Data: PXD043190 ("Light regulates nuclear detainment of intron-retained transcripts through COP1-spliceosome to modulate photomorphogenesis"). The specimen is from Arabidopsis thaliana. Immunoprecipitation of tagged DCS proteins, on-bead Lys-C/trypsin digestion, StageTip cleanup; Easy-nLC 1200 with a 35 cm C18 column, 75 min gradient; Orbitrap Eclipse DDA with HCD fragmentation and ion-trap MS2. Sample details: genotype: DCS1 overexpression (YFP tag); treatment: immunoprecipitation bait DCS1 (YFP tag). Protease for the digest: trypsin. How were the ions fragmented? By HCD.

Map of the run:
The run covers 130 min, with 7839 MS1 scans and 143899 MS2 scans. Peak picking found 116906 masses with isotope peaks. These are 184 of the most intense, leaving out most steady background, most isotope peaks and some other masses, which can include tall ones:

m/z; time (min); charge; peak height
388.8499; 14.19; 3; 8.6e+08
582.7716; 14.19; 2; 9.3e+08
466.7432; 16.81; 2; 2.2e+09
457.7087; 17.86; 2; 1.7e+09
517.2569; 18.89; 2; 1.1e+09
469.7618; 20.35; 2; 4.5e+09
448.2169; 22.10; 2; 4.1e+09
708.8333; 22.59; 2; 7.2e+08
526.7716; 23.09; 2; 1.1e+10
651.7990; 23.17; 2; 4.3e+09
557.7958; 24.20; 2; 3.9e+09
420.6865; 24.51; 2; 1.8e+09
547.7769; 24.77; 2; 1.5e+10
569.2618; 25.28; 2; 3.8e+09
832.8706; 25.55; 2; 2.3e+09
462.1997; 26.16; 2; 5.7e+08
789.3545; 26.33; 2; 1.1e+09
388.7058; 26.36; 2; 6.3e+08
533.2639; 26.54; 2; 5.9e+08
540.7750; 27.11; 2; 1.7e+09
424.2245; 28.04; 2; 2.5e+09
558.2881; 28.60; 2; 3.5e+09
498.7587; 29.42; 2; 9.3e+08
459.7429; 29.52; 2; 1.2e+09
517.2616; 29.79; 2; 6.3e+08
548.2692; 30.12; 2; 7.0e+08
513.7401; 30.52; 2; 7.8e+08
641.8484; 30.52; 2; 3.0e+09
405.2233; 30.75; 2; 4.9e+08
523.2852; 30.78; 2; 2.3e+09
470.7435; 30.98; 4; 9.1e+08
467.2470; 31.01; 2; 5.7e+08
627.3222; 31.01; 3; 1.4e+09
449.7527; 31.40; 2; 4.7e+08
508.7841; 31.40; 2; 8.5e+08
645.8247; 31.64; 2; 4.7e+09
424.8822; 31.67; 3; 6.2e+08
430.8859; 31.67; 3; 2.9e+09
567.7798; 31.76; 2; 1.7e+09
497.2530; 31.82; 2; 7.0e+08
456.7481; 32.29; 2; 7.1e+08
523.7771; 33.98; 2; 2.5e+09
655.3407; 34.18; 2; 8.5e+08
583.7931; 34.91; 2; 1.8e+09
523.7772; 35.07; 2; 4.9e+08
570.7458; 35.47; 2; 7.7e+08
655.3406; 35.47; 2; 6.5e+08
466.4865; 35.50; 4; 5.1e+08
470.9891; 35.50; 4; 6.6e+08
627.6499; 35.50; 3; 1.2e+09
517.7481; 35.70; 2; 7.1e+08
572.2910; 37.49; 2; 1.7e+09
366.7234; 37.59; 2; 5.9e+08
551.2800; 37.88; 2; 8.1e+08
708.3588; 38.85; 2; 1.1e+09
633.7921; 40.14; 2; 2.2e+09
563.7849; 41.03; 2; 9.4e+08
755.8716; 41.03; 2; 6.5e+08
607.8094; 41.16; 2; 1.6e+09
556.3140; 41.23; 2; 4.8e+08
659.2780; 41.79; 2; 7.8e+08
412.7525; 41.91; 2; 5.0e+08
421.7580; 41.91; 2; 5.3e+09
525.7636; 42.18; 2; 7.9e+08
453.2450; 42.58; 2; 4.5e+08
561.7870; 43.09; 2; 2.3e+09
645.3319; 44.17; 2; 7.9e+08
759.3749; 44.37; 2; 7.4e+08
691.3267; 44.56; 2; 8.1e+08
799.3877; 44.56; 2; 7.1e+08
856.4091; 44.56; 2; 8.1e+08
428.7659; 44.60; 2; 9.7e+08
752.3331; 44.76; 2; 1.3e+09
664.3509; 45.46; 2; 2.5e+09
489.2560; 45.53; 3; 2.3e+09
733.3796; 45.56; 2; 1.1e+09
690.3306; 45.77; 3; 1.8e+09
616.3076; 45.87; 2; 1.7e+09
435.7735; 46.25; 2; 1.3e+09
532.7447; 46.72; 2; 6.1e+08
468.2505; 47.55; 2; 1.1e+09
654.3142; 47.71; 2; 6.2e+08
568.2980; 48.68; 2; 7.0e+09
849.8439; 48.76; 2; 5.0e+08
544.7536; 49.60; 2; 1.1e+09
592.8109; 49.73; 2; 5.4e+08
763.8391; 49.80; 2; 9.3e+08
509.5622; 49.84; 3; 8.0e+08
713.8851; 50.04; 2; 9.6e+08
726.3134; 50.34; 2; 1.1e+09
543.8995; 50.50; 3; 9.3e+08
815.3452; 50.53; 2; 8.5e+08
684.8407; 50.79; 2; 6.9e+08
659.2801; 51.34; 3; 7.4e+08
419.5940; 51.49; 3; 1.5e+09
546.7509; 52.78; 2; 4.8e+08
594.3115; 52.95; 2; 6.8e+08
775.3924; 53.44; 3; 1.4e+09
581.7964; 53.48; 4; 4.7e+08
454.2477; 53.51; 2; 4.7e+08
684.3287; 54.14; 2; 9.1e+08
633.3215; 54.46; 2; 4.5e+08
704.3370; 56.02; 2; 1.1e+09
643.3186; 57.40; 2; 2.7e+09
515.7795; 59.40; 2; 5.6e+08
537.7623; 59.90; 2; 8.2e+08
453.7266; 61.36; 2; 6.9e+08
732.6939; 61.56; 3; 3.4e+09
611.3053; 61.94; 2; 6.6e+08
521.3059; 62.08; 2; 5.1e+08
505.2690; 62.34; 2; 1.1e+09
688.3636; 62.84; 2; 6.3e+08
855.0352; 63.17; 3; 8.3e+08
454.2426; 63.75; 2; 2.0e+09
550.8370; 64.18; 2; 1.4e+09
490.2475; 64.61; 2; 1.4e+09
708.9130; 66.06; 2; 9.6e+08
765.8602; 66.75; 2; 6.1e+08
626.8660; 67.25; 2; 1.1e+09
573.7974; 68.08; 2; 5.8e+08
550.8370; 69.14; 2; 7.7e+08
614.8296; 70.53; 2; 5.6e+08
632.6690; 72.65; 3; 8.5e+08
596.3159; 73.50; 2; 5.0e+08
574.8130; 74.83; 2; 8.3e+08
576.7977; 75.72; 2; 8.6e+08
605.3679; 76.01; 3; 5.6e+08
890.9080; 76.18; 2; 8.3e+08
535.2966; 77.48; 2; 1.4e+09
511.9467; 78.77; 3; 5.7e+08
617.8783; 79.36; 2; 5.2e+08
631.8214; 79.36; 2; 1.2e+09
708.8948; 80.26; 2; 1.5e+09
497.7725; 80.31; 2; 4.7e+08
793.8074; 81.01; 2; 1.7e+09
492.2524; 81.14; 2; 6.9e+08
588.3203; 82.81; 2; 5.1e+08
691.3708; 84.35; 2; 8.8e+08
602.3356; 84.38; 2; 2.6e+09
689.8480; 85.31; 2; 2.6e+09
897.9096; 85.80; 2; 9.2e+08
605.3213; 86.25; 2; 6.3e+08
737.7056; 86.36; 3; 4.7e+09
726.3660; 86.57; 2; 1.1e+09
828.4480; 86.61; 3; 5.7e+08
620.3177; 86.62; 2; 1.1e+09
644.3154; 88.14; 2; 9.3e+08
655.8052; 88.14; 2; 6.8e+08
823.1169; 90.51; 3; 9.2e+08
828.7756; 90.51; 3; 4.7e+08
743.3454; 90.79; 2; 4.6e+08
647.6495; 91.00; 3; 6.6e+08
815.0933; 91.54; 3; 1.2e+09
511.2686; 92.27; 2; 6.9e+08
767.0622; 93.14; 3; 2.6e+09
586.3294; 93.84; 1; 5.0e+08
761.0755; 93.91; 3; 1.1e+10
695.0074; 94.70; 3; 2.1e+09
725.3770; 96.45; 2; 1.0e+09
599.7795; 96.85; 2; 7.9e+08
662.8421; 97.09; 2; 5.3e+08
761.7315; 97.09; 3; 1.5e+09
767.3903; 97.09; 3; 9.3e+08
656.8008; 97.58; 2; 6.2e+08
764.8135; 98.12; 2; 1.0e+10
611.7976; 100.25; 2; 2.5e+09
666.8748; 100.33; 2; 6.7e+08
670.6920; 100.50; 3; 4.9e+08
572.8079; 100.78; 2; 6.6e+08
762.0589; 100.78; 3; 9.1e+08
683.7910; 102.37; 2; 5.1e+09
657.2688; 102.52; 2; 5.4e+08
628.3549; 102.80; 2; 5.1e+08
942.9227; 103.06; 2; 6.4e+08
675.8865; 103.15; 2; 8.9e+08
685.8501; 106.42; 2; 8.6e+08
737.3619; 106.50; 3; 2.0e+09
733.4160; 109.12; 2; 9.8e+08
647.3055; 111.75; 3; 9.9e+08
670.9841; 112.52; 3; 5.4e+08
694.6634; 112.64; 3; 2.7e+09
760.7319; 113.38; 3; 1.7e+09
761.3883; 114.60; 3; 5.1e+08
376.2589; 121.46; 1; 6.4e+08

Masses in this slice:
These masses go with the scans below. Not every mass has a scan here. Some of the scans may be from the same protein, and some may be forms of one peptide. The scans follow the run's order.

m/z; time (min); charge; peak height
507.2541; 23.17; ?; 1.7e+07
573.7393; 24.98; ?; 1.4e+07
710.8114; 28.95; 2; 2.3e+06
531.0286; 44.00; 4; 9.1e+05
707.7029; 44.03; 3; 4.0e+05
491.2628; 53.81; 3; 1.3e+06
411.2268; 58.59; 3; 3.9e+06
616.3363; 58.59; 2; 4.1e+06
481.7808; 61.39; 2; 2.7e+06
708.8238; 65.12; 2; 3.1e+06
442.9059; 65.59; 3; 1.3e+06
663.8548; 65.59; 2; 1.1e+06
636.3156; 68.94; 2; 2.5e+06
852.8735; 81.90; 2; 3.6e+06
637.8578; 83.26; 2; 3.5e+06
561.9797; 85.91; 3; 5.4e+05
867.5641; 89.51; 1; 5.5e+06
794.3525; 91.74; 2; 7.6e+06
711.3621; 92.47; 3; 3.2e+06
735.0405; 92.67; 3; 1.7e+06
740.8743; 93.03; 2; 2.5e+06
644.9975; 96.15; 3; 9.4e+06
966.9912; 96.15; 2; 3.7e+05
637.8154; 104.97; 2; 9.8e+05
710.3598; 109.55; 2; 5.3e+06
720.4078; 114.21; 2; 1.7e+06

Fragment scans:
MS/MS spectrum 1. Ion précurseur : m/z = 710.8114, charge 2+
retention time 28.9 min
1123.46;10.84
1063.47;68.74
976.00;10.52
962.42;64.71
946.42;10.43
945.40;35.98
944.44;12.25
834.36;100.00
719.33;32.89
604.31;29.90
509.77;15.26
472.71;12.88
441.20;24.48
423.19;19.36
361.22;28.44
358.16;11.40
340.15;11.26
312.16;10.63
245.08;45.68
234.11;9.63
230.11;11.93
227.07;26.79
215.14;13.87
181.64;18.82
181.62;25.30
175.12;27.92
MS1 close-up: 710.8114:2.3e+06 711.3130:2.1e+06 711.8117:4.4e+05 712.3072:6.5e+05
Proposed peptide: EDLTQDDQDSVR (99%)
Peak annotations:
175.12 y1
215.14 internal LT
227.07 b2-H2O
230.11 internal TQ
245.08 b2
340.15 b3-H2O
358.16 b3
361.22 y3
441.20 b4-H2O
472.71 y8-H2O++
604.31 y5
719.33 y6
834.36 y7
962.42 y8
1063.47 y9

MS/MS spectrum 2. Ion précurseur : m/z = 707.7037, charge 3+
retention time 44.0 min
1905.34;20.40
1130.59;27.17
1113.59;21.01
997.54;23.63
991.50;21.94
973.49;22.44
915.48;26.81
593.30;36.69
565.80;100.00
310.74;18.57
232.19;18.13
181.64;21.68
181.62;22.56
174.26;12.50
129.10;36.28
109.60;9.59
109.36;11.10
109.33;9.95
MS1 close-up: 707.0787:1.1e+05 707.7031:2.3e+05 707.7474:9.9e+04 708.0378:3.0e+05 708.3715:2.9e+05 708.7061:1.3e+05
Proposed peptide: KYIDDLKDPGPTGKPYSAR (60%)
Peak annotations:
565.80 y11++
593.30 y5
915.48 y17++
973.49 b8-H2O
991.50 b8
1130.59 y11

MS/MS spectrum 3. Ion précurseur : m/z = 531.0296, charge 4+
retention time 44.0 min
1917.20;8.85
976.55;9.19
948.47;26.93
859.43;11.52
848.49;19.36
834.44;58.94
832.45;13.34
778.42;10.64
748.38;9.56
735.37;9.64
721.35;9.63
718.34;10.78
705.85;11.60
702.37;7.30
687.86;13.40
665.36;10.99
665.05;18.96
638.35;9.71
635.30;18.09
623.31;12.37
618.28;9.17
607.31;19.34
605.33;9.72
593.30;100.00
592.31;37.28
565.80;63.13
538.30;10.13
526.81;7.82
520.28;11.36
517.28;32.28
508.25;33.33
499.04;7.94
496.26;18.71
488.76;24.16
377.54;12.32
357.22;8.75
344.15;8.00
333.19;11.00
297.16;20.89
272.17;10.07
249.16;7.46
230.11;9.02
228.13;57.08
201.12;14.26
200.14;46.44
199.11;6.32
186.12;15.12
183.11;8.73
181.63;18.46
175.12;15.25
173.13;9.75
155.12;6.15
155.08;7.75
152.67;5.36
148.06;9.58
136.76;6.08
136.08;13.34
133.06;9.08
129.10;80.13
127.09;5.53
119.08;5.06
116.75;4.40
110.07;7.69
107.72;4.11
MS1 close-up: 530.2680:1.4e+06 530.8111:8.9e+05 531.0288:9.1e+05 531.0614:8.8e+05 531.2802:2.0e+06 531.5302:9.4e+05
Proposed peptide: KYIDDLKDPGPTGKPYSAR (99%)
Peak annotations:
136.08 immonium Y
175.12 y1
297.16 y5++
333.19 y3
344.15 internal IDD
357.22 internal DLK
377.54 y11+++
488.76 y9++
496.26 y4
517.28 y10++
520.28 b4
538.30 internal PGPTGK
565.80 y11++
593.30 y5
607.31 a5
618.28 b5-NH3
623.31 y12++
635.30 b5
748.38 b6
778.42 y7

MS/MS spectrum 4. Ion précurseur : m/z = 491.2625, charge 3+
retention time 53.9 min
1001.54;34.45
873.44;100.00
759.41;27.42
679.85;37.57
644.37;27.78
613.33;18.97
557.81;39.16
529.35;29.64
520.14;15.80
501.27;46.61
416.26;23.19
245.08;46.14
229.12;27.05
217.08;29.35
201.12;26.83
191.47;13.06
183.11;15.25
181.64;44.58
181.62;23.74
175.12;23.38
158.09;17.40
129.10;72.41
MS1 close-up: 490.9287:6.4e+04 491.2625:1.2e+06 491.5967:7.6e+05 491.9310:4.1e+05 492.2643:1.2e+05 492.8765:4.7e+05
Proposed peptide: IDELKNDDIQLR (99%)
Peak annotations:
158.09 y1-NH3
175.12 y1
201.12 a2
217.08 internal DE-CO
229.12 b2
245.08 internal DE
416.26 y3
501.27 y8++
529.35 y4
557.81 y9++
613.33 y10-H2O++
644.37 y5
679.85 y11++
759.41 y6
873.44 y7
1001.54 y8

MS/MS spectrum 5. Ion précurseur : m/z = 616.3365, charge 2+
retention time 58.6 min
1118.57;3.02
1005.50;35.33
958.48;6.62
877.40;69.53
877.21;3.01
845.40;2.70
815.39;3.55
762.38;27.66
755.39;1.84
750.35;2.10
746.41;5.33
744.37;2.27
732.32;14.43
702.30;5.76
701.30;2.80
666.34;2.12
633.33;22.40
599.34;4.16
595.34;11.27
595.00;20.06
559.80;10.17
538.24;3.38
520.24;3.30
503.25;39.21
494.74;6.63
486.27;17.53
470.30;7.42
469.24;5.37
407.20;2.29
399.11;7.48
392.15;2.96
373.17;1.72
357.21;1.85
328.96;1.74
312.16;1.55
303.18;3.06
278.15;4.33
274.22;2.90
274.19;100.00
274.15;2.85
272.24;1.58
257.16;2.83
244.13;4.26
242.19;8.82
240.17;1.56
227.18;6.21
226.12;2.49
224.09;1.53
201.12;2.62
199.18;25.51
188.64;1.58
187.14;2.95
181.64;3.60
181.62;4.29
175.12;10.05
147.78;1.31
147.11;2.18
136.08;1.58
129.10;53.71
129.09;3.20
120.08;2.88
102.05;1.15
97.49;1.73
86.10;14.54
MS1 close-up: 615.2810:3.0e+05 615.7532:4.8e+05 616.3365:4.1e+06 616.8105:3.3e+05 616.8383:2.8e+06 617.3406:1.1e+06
Proposed peptide: LLKDEFPDVR (99%)
Peak annotations:
86.10 immonium L/I
102.05 immonium E
120.08 immonium F
175.12 y1
199.18 a2
227.18 b2
242.19 internal LK
244.13 internal KD
257.16 y2-NH3
274.19 y2
312.16 internal PDV
357.21 internal LKD
373.17 internal KDE
392.15 internal DEF
469.24 y4-NH3
470.30 b4
486.27 y4
494.74 y8-NH3++
503.25 y8++
520.24 internal KDEF
559.80 y9++
599.34 b5
633.33 y5
744.37 y6-H2O
746.41 b6
762.38 y6
877.40 y7
958.48 b8
1005.50 y8

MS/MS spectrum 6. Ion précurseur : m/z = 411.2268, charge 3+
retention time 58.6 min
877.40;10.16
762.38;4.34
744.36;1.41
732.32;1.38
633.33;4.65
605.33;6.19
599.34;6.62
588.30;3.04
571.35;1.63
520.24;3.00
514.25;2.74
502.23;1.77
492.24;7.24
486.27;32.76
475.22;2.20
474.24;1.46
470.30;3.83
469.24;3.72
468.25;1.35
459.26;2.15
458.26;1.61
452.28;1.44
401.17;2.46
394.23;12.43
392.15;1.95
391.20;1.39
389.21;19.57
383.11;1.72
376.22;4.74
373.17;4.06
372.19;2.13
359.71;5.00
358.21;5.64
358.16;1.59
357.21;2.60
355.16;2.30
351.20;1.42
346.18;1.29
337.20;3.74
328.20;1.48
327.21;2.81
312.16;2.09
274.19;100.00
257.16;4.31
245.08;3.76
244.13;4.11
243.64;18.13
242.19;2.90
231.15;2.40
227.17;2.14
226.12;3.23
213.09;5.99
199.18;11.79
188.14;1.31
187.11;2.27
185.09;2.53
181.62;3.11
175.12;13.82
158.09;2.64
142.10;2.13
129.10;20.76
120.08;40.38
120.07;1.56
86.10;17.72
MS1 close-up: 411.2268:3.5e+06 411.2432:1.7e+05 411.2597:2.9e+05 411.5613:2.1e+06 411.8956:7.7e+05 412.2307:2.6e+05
The same neutral mass as scan 5, in a different charge state and at about the same time. Shared peaks include scan 5's b4, b5, y1, y2, y4, y5, y6 and y7.
Proposed peptide: LLKDEFPDVR (99%)
Peak annotations:
86.10 immonium L/I
120.08 immonium F
158.09 y1-NH3
175.12 y1
185.09 internal PD-CO
199.18 a2
213.09 internal PD
227.17 b2
242.19 internal LK
243.64 y4++
244.13 internal KD
245.08 internal DE
257.16 y2-NH3
274.19 y2
312.16 internal PDV
355.16 internal KDE-H2O
357.21 internal LKD
372.19 y3-NH3
373.17 internal KDE
389.21 y3
392.15 internal DEF
452.28 b4-H2O
468.25 y4-H2O
469.24 y4-NH3
470.30 b4
486.27 y4
520.24 internal KDEF
571.35 a5
599.34 b5
633.33 y5
744.36 y6-H2O
762.38 y6
877.40 y7

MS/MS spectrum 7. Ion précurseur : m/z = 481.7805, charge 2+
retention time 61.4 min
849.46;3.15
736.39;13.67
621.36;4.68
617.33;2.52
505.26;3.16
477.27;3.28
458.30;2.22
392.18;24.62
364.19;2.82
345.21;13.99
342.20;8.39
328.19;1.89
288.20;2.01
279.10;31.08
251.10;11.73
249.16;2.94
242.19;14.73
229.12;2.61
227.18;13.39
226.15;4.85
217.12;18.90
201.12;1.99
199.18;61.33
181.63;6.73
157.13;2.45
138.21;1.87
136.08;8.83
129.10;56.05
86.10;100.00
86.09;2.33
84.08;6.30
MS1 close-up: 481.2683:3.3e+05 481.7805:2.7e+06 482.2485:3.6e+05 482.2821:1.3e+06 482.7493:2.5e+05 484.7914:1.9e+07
Proposed peptide: LLDYIKPT (99%)
Peak annotations:
84.08 immonium K-NH3
86.10 immonium L/I
136.08 immonium Y
199.18 a2
201.12 internal LD-CO
217.12 y2
226.15 internal KP
227.18 b2
229.12 internal LD
242.19 internal IK
251.10 internal DY-CO
279.10 internal DY
328.19 y3-NH3
342.20 b3
345.21 y3
392.18 internal LDY
458.30 y4
477.27 a4
505.26 b4
621.36 y5
736.39 y6
849.46 y7

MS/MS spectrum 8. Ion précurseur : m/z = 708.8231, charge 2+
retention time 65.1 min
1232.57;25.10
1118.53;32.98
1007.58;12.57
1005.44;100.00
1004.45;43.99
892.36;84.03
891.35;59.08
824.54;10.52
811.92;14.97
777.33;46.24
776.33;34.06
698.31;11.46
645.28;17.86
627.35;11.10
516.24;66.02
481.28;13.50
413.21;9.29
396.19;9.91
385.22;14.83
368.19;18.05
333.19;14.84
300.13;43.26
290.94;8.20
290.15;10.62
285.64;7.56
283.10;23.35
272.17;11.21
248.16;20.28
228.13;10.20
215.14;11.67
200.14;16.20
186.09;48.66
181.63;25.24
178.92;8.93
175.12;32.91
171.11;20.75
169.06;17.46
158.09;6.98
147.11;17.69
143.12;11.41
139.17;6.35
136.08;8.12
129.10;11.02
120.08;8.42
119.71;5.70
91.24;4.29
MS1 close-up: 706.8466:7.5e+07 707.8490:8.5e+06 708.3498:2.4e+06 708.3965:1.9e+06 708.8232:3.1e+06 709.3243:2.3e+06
Proposed peptide: GQNLLDMEPEDR (99%)
Peak annotations:
158.09 a2
169.06 b2-NH3
175.12 y1
186.09 b2
200.14 internal NL-CO
228.13 internal NL
283.10 b3-NH3
290.15 y2
300.13 b3
385.22 a4
396.19 b4-NH3
413.21 b4
516.24 y4
645.28 y5
776.33 y6
891.35 y7

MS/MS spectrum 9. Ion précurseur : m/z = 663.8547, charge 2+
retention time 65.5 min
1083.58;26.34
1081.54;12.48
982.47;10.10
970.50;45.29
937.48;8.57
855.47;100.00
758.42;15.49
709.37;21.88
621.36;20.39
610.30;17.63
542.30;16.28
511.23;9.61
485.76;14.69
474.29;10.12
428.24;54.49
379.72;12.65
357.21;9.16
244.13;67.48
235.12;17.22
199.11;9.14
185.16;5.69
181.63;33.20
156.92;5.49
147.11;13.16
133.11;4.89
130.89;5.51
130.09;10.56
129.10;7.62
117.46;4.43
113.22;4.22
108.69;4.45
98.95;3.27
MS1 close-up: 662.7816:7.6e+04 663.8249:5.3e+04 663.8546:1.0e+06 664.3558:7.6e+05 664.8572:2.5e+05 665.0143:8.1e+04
Proposed peptide: SGVIDPHFEVVK (99%)
Peak annotations:
129.10 y1-H2O
130.09 y1-NH3
147.11 y1
235.12 internal PH
244.13 b3
357.21 b4
379.72 y6++
428.24 y7++
474.29 y4
485.76 y8++
511.23 internal PHFE
542.30 y9++
610.30 internal PHFEV
621.36 y5
758.42 y6
855.47 y7
970.50 y8
982.47 b9
1081.54 b10
1083.58 y9

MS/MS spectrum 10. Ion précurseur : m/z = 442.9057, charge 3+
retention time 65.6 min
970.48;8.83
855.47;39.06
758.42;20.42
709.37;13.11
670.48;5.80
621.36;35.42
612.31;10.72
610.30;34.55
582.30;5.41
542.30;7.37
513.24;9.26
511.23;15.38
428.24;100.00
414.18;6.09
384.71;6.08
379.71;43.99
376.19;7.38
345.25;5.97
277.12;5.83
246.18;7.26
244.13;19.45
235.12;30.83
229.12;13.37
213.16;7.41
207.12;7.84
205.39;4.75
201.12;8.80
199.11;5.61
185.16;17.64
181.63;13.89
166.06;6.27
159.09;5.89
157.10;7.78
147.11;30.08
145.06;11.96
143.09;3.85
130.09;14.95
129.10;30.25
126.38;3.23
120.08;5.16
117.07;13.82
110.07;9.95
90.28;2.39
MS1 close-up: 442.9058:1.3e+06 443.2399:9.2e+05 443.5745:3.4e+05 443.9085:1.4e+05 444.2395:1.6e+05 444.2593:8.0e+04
Same neutral mass as scan 9, at another charge and at about the same time. Shared peaks include scan 9's b3, y1, y5, y6, y6++, y7, y7++ and y9++.
Proposed peptide: SGVIDPHFEVVK (99%)
Peak annotations:
110.07 immonium H
117.07 a2
120.08 immonium F
129.10 y1-H2O
130.09 y1-NH3
145.06 b2
147.11 y1
157.10 internal GV
201.12 internal ID-CO
207.12 internal PH-CO
229.12 internal ID
235.12 internal PH
244.13 b3
246.18 y2
277.12 internal FE
345.25 y3
376.19 internal FEV
379.71 y6++
414.18 internal HFE
428.24 y7++
511.23 internal PHFE
513.24 internal HFEV
542.30 y9++
610.30 internal PHFEV
621.36 y5
758.42 y6
855.47 y7

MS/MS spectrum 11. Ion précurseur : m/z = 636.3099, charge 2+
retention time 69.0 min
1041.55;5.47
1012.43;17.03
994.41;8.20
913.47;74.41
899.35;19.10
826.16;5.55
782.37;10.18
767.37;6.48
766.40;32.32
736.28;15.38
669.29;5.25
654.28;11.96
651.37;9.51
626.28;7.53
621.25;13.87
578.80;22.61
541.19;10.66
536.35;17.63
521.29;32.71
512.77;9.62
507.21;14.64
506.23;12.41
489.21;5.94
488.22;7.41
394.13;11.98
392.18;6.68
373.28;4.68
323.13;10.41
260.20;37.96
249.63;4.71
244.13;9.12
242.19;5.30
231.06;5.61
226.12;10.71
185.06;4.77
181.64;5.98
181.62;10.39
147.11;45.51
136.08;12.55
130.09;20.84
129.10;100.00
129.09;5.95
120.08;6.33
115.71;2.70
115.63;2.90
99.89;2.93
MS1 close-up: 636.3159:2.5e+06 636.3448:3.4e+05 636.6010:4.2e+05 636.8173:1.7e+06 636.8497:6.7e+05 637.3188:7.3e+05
Proposed peptide: DDKFDDYLIK (99%)
Peak annotations:
120.08 immonium F
129.10 y1-H2O
130.09 y1-NH3
136.08 immonium Y
147.11 y1
231.06 b2
242.19 y2-H2O
244.13 internal DK
260.20 y2
373.28 y3
392.18 internal DYL
394.13 internal DDY
488.22 b4-H2O
506.23 b4
507.21 internal DDYL
512.77 y8-NH3++
521.29 y8++
536.35 y4
541.19 internal FDDY
578.80 y9++
621.25 b5
651.37 y5
736.28 b6
766.40 y6
899.35 b7
913.47 y7
994.41 b8-H2O
1012.43 b8
1041.55 y8

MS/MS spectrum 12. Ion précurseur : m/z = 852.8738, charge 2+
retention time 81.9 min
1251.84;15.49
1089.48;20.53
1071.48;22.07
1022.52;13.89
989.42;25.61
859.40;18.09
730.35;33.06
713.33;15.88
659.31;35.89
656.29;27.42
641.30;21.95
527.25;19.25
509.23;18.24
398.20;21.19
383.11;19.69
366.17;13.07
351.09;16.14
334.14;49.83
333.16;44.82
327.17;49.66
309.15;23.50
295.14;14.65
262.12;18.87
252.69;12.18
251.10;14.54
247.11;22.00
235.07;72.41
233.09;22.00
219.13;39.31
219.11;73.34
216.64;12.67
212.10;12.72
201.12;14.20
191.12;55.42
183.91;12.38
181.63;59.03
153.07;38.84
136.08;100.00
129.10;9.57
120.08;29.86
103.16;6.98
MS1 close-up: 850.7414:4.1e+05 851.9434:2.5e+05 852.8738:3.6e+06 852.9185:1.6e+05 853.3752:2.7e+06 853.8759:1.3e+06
Proposed peptide: AFNPTQAEETYSM(+15.99)VT (99%)
Peak annotations:
120.08 immonium F
136.08 immonium Y
191.12 a2
201.12 y2-H2O
212.10 internal NP
219.11 b2
219.13 y2
233.09 internal YS-H2O
235.07 internal SM(+15.99)
247.11 internal M(+15.99)V
251.10 internal YS
262.12 internal FN
309.15 internal PTQ-H2O
327.17 internal PTQ
333.16 b3
334.14 internal SM(+15.99)V
366.17 y3
398.20 internal PTQA
527.25 internal PTQAE
641.30 b6-H2O
656.29 internal PTQAEE
659.31 b6
713.33 b7-NH3
730.35 b7
859.40 b8
1071.48 b10-H2O
1089.48 b10

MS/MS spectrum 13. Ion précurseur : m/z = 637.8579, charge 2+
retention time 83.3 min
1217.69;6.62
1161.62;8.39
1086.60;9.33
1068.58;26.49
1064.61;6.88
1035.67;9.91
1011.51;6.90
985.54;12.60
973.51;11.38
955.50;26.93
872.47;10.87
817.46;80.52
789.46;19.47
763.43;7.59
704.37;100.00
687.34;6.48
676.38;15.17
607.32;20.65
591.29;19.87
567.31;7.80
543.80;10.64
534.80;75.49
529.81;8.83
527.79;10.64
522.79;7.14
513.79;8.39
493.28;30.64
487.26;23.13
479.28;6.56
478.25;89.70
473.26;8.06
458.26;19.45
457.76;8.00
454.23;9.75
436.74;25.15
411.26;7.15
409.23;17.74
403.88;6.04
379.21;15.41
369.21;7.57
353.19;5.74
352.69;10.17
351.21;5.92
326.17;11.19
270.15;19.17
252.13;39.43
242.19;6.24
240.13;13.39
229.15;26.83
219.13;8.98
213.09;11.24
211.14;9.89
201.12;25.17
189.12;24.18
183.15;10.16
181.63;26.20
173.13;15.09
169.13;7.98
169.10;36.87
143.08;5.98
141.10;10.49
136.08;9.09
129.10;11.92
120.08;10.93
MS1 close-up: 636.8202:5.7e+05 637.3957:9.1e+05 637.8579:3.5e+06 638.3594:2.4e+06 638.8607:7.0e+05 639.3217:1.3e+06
Proposed peptide: IPDIQHLPATVA (99%)
Peak annotations:
141.10 internal PA-CO
169.10 internal PA
173.13 internal TV-CO
183.15 a2
189.12 y2
201.12 internal TV
211.14 b2
213.09 internal PD
252.13 internal PAT-H2O
270.15 internal PAT
326.17 b3
352.69 b6++
369.21 internal PATV
379.21 internal IQH
409.23 b7++
454.23 internal PDIQ
457.76 b8++
458.26 y5
493.28 b9++
534.80 b10-H2O++
543.80 b10++
567.31 b5
591.29 internal PDIQH
676.38 a6
687.34 b6-NH3
704.37 b6
789.46 a7
817.46 b7
985.54 b9
1068.58 b10-H2O
1086.60 b10
1161.62 y11

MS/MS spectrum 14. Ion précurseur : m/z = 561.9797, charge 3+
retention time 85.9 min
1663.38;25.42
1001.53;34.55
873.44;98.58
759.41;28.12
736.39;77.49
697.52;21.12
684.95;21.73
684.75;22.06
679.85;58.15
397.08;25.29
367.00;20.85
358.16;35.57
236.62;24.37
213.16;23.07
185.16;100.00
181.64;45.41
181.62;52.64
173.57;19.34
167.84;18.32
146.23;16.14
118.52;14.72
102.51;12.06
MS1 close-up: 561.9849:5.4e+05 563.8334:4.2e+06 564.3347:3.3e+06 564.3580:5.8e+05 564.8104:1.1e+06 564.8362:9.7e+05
Against scan 4, this peptide measures about 212.15 Da heavier. Recurring here: scan 4's y6, y7, y8 and y11++.
Proposed peptide: VLIDELKNDDIQLR (90%)
Peak annotations:
185.16 a2
213.16 b2
358.16 internal IDE
679.85 y11++
736.39 y12++
759.41 y6
873.44 y7
1001.53 y8

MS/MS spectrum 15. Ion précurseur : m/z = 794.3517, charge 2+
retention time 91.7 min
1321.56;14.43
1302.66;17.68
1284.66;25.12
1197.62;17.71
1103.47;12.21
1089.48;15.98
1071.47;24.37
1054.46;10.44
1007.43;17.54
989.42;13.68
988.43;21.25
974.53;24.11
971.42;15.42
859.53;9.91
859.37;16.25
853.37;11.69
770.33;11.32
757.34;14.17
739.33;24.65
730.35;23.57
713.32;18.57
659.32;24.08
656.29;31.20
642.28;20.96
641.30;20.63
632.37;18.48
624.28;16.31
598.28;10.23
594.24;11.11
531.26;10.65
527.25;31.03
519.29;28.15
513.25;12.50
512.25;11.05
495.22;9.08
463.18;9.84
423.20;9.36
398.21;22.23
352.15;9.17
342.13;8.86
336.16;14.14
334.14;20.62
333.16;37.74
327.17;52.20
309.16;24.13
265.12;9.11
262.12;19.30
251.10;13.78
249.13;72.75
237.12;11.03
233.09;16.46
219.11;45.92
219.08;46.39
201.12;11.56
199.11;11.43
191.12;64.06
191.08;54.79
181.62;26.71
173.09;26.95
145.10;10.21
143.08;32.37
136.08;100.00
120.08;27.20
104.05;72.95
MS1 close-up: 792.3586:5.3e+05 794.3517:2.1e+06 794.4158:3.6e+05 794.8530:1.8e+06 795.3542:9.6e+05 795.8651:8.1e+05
Against scan 12, this peptide measures about 117.04 Da lighter. Recurring here: that scan's b2, b3, b6, b7 and b10. Moved by the same mass: scan 12's y3 to 249.13 (y2 here).
Proposed peptide: AFNPTQAEETYSMV (99%)
Peak annotations:
104.05 immonium M
120.08 immonium F
136.08 immonium Y
191.08 internal SM-CO
191.12 a2
199.11 internal PT
219.08 internal SM
219.11 b2
233.09 internal YS-H2O
237.12 internal TY-CO
249.13 y2
251.10 internal YS
262.12 internal FN
265.12 internal TY
309.16 internal PTQ-H2O
327.17 internal PTQ
333.16 b3
334.14 internal TYS-H2O
336.16 y3
352.15 internal TYS
398.21 internal PTQA
513.25 b5-H2O
527.25 internal PTQAE
531.26 b5
642.28 b6-NH3
656.29 internal PTQAEE
659.32 b6
713.32 b7-NH3
730.35 b7
988.43 b9
1071.47 b10-H2O
1089.48 b10
1321.56 b12-H2O

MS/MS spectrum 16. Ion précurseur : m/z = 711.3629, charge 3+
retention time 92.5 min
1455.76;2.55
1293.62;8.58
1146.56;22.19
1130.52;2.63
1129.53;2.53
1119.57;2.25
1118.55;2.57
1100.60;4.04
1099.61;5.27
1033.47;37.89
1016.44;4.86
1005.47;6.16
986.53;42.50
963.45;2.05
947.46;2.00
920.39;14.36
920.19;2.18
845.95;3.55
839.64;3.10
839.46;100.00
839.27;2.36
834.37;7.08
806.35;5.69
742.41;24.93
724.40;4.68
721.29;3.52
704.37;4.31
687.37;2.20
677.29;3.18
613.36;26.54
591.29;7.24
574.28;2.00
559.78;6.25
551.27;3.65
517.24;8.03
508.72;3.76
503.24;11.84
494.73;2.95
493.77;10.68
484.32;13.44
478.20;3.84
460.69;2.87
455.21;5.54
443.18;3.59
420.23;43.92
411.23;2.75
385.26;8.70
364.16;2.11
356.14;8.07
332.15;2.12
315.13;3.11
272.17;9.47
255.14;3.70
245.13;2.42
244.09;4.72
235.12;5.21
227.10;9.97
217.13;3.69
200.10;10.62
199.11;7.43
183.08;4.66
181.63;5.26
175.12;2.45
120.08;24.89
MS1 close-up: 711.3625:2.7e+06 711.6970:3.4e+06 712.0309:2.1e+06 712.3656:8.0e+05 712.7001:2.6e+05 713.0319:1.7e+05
Proposed peptide: AQDQPHENLIFPEEVLPR (99%)
Peak annotations:
120.08 immonium F
175.12 y1
183.08 b2-NH3
199.11 internal PE-CO
200.10 b2
217.13 internal FP-CO
227.10 internal PE
235.12 internal PH
244.09 internal QD
245.13 internal FP
255.14 y2-NH3
272.17 y2
315.13 b3
356.14 internal PEE
385.26 y3
411.23 y7-H2O++
420.23 y7++
443.18 b4
455.21 internal PEEV
460.69 b8++
478.20 internal DQPH
484.32 y4
493.77 y8++
508.72 b9-NH3++
517.24 b9++
591.29 internal PHENL
613.36 y5
677.29 b6
704.37 internal PHENLI
724.40 y6-H2O
742.41 y6
806.35 b7
839.46 y7
920.39 b8
986.53 y8
1005.47 a9
1016.44 b9-NH3
1033.47 b9
1099.61 y9
1118.55 a10
1129.53 b10-NH3
1146.56 b10
1293.62 b11

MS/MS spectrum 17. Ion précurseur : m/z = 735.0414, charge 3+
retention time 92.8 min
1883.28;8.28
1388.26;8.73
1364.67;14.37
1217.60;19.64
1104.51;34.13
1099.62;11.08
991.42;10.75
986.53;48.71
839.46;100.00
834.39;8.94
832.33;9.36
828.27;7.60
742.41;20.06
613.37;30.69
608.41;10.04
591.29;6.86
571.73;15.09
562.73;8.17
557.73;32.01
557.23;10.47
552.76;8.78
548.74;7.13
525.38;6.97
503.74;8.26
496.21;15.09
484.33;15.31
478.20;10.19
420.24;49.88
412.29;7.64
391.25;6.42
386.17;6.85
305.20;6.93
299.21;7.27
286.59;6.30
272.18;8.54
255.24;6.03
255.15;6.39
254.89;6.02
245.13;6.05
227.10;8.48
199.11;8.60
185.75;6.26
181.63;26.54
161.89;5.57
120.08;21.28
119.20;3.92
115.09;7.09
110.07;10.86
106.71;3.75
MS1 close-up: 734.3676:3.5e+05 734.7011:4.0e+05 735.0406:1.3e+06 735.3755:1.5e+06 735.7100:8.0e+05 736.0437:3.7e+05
Against scan 16, this peptide measures about 71.04 Da heavier. The peaks in common include that scan's y2, y4, y5, y6, y7, y7++, y8 and y9. Moved by the same mass, divided by the ion's charge: that scan's b3 to 386.17 (b4 here), b8 to 991.42 (b9 here), b8++ to 496.21 (b9++ here), b9 to 1104.51 (b10 here), b9++ to 552.76 (b10++ here).
Proposed peptide: AAQDQPHENLIFPEEVLPR (99%)
Peak annotations:
110.07 immonium H
115.09 a2
120.08 immonium F
199.11 internal PE-CO
227.10 internal PE
245.13 internal FP
255.15 y2-NH3
272.18 y2
386.17 b4
420.24 y7++
484.33 y4
496.21 b9++
552.76 b10++
591.29 internal PHENL
613.37 y5
742.41 y6
839.46 y7
986.53 y8
991.42 b9
1099.62 y9
1104.51 b10
1217.60 b11
1364.67 b12

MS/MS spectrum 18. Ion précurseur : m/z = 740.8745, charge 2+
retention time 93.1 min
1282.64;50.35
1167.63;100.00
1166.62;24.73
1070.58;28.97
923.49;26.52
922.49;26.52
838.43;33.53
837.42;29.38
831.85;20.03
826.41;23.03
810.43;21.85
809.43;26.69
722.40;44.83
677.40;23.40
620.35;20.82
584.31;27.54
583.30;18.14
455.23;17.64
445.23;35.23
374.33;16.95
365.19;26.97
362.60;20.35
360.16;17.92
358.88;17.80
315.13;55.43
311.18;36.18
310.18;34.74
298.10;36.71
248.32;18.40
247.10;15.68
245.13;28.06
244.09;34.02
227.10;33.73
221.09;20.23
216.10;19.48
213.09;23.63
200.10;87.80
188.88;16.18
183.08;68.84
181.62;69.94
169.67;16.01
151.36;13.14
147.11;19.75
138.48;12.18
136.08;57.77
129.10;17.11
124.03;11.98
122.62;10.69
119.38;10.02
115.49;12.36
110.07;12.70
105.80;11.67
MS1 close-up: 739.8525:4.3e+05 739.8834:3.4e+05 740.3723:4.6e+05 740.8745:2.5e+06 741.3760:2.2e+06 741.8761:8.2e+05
Proposed peptide: none found

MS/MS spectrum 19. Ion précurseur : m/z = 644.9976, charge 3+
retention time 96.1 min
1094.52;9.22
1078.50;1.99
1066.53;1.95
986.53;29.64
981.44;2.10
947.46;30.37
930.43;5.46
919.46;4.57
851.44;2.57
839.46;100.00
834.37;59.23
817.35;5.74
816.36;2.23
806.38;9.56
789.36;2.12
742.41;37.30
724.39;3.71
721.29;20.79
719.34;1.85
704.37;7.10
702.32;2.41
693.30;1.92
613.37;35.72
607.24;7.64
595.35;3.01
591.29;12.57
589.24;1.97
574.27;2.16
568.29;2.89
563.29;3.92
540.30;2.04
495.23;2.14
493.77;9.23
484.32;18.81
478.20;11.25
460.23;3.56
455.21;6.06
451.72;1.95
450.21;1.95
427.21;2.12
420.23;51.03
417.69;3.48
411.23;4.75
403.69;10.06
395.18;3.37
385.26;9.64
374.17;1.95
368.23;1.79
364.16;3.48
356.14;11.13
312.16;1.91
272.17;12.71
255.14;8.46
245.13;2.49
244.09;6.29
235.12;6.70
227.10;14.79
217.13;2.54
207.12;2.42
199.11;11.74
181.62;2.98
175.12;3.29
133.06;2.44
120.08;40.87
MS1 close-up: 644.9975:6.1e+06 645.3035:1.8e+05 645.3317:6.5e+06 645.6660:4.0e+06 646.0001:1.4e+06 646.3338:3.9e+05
Against scan 16, the neutral mass is about 199.10 Da lighter. Shared peaks include that scan's y3, y4, y5, y6, y7, y7++, y8 and y8++. Shifted by that mass: that scan's b4 to 244.09 (b2 here), b6 to 478.20 (b4 here), b7 to 607.24 (b5 here), b8 to 721.29 (b6 here), b9 to 834.37 (b7 here).
Proposed peptide: DQPHENLIFPEEVLPR (99%)
Peak annotations:
120.08 immonium F
175.12 y1
199.11 internal PE-CO
207.12 internal PH-CO
217.13 internal FP-CO
227.10 internal PE
235.12 internal PH
244.09 b2
245.13 internal FP
255.14 y2-NH3
272.17 y2
356.14 internal PEE
364.16 internal PHE
368.23 y3-NH3
374.17 internal FPE
385.26 y3
411.23 y7-H2O++
417.69 b7++
420.23 y7++
450.21 a4
455.21 internal PEEV
478.20 b4
484.32 y4
493.77 y8++
568.29 internal PEEVL
589.24 b5-H2O
591.29 internal PHENL
595.35 y5-H2O
607.24 b5
613.37 y5
704.37 internal PHENLI
721.29 b6
724.39 y6-H2O
742.41 y6
806.38 a7
816.36 b7-H2O
817.35 b7-NH3
834.37 b7
839.46 y7
919.46 a8
930.43 b8-NH3
947.46 b8
986.53 y8
1066.53 a9
1094.52 b9

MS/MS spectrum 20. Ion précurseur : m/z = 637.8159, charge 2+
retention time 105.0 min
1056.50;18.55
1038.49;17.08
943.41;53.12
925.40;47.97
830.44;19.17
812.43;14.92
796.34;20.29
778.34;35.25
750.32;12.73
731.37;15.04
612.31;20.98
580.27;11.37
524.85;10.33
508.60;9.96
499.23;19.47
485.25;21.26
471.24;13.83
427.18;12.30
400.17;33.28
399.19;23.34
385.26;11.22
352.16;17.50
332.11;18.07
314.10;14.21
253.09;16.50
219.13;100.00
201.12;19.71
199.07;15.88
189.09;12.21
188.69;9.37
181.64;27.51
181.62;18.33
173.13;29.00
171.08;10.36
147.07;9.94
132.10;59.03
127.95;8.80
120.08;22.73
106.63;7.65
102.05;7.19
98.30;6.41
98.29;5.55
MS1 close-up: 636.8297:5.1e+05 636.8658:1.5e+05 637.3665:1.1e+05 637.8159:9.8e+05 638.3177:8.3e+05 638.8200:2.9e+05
Proposed peptide: ESDLVDHFISL (99%)
Peak annotations:
102.05 a1
120.08 immonium F
132.10 y1
189.09 a2
199.07 b2-H2O
201.12 y2-H2O
219.13 y2
253.09 internal DH
314.10 b3-H2O
332.11 b3
352.16 internal VDH
427.18 b4-H2O
485.25 internal HFIS
499.23 internal VDHF
731.37 y6
778.34 b7-H2O
796.34 b7
812.43 y7-H2O
830.44 y7
925.40 b8-H2O
943.41 b8
1038.49 b9-H2O
1056.50 b9

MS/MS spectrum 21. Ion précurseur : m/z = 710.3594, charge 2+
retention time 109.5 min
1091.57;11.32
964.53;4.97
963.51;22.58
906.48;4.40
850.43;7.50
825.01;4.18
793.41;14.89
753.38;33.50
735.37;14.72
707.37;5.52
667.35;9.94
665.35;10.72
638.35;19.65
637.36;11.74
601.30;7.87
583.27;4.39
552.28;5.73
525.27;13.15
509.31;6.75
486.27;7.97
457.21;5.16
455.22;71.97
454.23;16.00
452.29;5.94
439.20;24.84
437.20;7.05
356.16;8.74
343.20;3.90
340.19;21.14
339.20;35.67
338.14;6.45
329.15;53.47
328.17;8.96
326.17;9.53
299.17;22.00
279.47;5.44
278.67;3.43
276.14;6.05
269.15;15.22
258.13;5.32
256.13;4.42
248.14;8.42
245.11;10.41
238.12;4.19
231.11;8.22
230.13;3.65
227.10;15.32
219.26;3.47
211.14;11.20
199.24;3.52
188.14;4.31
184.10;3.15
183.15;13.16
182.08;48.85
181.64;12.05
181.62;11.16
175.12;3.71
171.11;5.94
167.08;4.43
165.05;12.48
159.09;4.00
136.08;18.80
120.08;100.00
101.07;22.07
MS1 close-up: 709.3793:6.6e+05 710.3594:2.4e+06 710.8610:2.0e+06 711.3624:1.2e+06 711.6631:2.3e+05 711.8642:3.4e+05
Proposed peptide: LGQPELDPIQFY (99%)
Peak annotations:
101.07 immonium Q
120.08 immonium F
136.08 immonium Y
171.11 b2
182.08 y1
183.15 internal PI-CO
211.14 internal PI
227.10 internal PE
248.14 internal QF-CO
276.14 internal QF
299.17 b3
326.17 internal LDP
329.15 y2
339.20 internal PIQ
340.19 internal PEL
439.20 y3-H2O
454.23 internal DPIQ
455.22 internal PELD
457.21 y3
486.27 internal PIQF
525.27 b5
638.35 b6
665.35 internal PELDPI
667.35 y5
735.37 b7-H2O
753.38 b7
850.43 b8
963.51 b9
1091.57 b10

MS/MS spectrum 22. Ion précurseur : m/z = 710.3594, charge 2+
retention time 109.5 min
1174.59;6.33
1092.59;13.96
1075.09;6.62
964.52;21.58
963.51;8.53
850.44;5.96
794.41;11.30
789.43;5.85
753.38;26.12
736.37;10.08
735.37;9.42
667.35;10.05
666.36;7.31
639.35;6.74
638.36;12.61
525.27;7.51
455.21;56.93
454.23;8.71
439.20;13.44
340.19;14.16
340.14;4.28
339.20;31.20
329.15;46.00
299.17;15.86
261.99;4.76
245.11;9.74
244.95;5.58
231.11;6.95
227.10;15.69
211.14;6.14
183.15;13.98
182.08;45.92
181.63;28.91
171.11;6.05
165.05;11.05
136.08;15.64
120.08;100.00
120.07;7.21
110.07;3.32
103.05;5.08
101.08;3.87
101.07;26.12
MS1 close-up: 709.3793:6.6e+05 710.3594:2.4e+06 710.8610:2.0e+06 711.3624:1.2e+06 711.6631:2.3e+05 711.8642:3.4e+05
Same precursor as scan 21 and at about the same time. The peaks in common include scan 21's b5, b6, b7, b8, b9, y1, y2 and y5.
Proposed peptide: LGQPELDPIQFY (99%)
Peak annotations:
101.07 immonium Q
120.08 immonium F
136.08 immonium Y
171.11 b2
182.08 y1
183.15 internal PI-CO
211.14 internal PI
227.10 internal PE
299.17 b3
329.15 y2
339.20 internal PIQ
439.20 y3-H2O
454.23 internal DPIQ
455.21 internal PELD
525.27 b5
638.36 b6
667.35 y5
735.37 b7-H2O
753.38 b7
850.44 b8
963.51 b9

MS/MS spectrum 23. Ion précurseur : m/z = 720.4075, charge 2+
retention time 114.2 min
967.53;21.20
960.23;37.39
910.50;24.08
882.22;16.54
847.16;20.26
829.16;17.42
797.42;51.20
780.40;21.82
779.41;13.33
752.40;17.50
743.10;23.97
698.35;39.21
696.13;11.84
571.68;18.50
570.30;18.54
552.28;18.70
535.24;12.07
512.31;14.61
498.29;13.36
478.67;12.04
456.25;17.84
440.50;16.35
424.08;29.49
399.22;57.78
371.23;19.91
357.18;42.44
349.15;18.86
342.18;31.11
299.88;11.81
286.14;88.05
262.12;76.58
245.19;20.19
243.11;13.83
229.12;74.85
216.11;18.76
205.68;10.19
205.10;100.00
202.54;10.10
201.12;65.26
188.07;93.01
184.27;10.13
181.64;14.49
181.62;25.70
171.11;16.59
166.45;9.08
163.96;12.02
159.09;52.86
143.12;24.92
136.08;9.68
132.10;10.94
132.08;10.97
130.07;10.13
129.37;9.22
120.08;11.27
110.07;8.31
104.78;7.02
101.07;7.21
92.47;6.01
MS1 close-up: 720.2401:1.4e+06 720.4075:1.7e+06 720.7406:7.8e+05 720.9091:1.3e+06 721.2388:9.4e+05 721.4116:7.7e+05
Proposed peptide: LDQVNQVIGIDLL (99%)
Peak annotations:
101.07 immonium Q
132.10 y1
201.12 a2
229.12 b2
245.19 y2
286.14 internal GID
342.18 internal QVN
357.18 b3
399.22 internal IGID
456.25 b4
512.31 y5-H2O
552.28 b5-H2O
570.30 b5
698.35 b6
779.41 b7-H2O
780.40 b7-NH3
797.42 b7
910.50 b8
967.53 b9

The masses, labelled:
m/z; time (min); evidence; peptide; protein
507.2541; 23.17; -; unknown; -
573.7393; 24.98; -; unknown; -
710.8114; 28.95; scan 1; EDLTQDDQDSVR; PP2AA2 (or a close relative)
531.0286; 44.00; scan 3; KYIDDLKDPGPTGKPYSAR; CFBP1
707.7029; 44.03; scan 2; KYIDDLKDPGPTGKPYSAR (uncertain); CFBP1, if the peptide is right
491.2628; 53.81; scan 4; IDELKNDDIQLR; PP2AA2 (or a close relative)
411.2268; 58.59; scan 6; LLKDEFPDVR; PP2AA2 (or a close relative)
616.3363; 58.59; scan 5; LLKDEFPDVR; PP2AA2 (or a close relative)
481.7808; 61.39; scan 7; LLDYIKPT; ABCI6
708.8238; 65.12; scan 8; GQNLLDMEPEDR; ABCI6
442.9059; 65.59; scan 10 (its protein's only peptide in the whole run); SGVIDPHFEVVK; AHB2 (rests on one peptide)
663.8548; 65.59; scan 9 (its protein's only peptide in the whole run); SGVIDPHFEVVK; AHB2 (rests on one peptide)
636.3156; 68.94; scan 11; DDKFDDYLIK; Signal recognition particle subunit SRP72 (Q9FXD4)
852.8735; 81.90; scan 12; AFNPTQAEETYSM(+15.99)VT; psbD
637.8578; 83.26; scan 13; IPDIQHLPATVA; Signal recognition particle subunit SRP72 (Q9FXD4)
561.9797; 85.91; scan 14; VLIDELKNDDIQLR; PP2AA2 (or a close relative)
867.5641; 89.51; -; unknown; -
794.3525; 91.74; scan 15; AFNPTQAEETYSMV; psbD
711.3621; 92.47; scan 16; AQDQPHENLIFPEEVLPR; psbD
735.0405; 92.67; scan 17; AAQDQPHENLIFPEEVLPR; psbD
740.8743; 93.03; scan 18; unknown; -
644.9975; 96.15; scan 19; DQPHENLIFPEEVLPR; psbD
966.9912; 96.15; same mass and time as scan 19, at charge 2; DQPHENLIFPEEVLPR; psbD
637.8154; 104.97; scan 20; ESDLVDHFISL; PP2AA2
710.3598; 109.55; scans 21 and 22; LGQPELDPIQFY; ABCI6
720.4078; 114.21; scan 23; LDQVNQVIGIDLL; PP2AA2 (or a close relative)

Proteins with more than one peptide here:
- Scans 1, 4, 5, 6, 14, 20 and 23: 6 peptides of Serine/threonine-protein phosphatase 2A 65 kDa regulatory subunit A beta isoform (PP2AA2, Q38950). These scans cover residues 13-26, 119-129, 208-219, 366-375 and 382-394 of its 587 residues. 5 of the peptides could also come from a close relative.
- Scans 7, 8, 21 and 22: 3 peptides of ABC transporter I family member 6, chloroplastic (ABCI6, Q9CAF5). These scans cover residues 156-167, 202-213 and 299-306 of its 338 residues.
- Scans 11 and 13: 2 peptides of Signal recognition particle subunit SRP72 (At1g67680, Q9FXD4). These scans cover residues 67-76 and 424-435 of its 664 residues.
- Scans 12, 15, 16, 17 and 19: 5 peptides of Photosystem II D2 protein (psbD, P56761). These scans cover residues 235-249 and 331-349 of its 353 residues.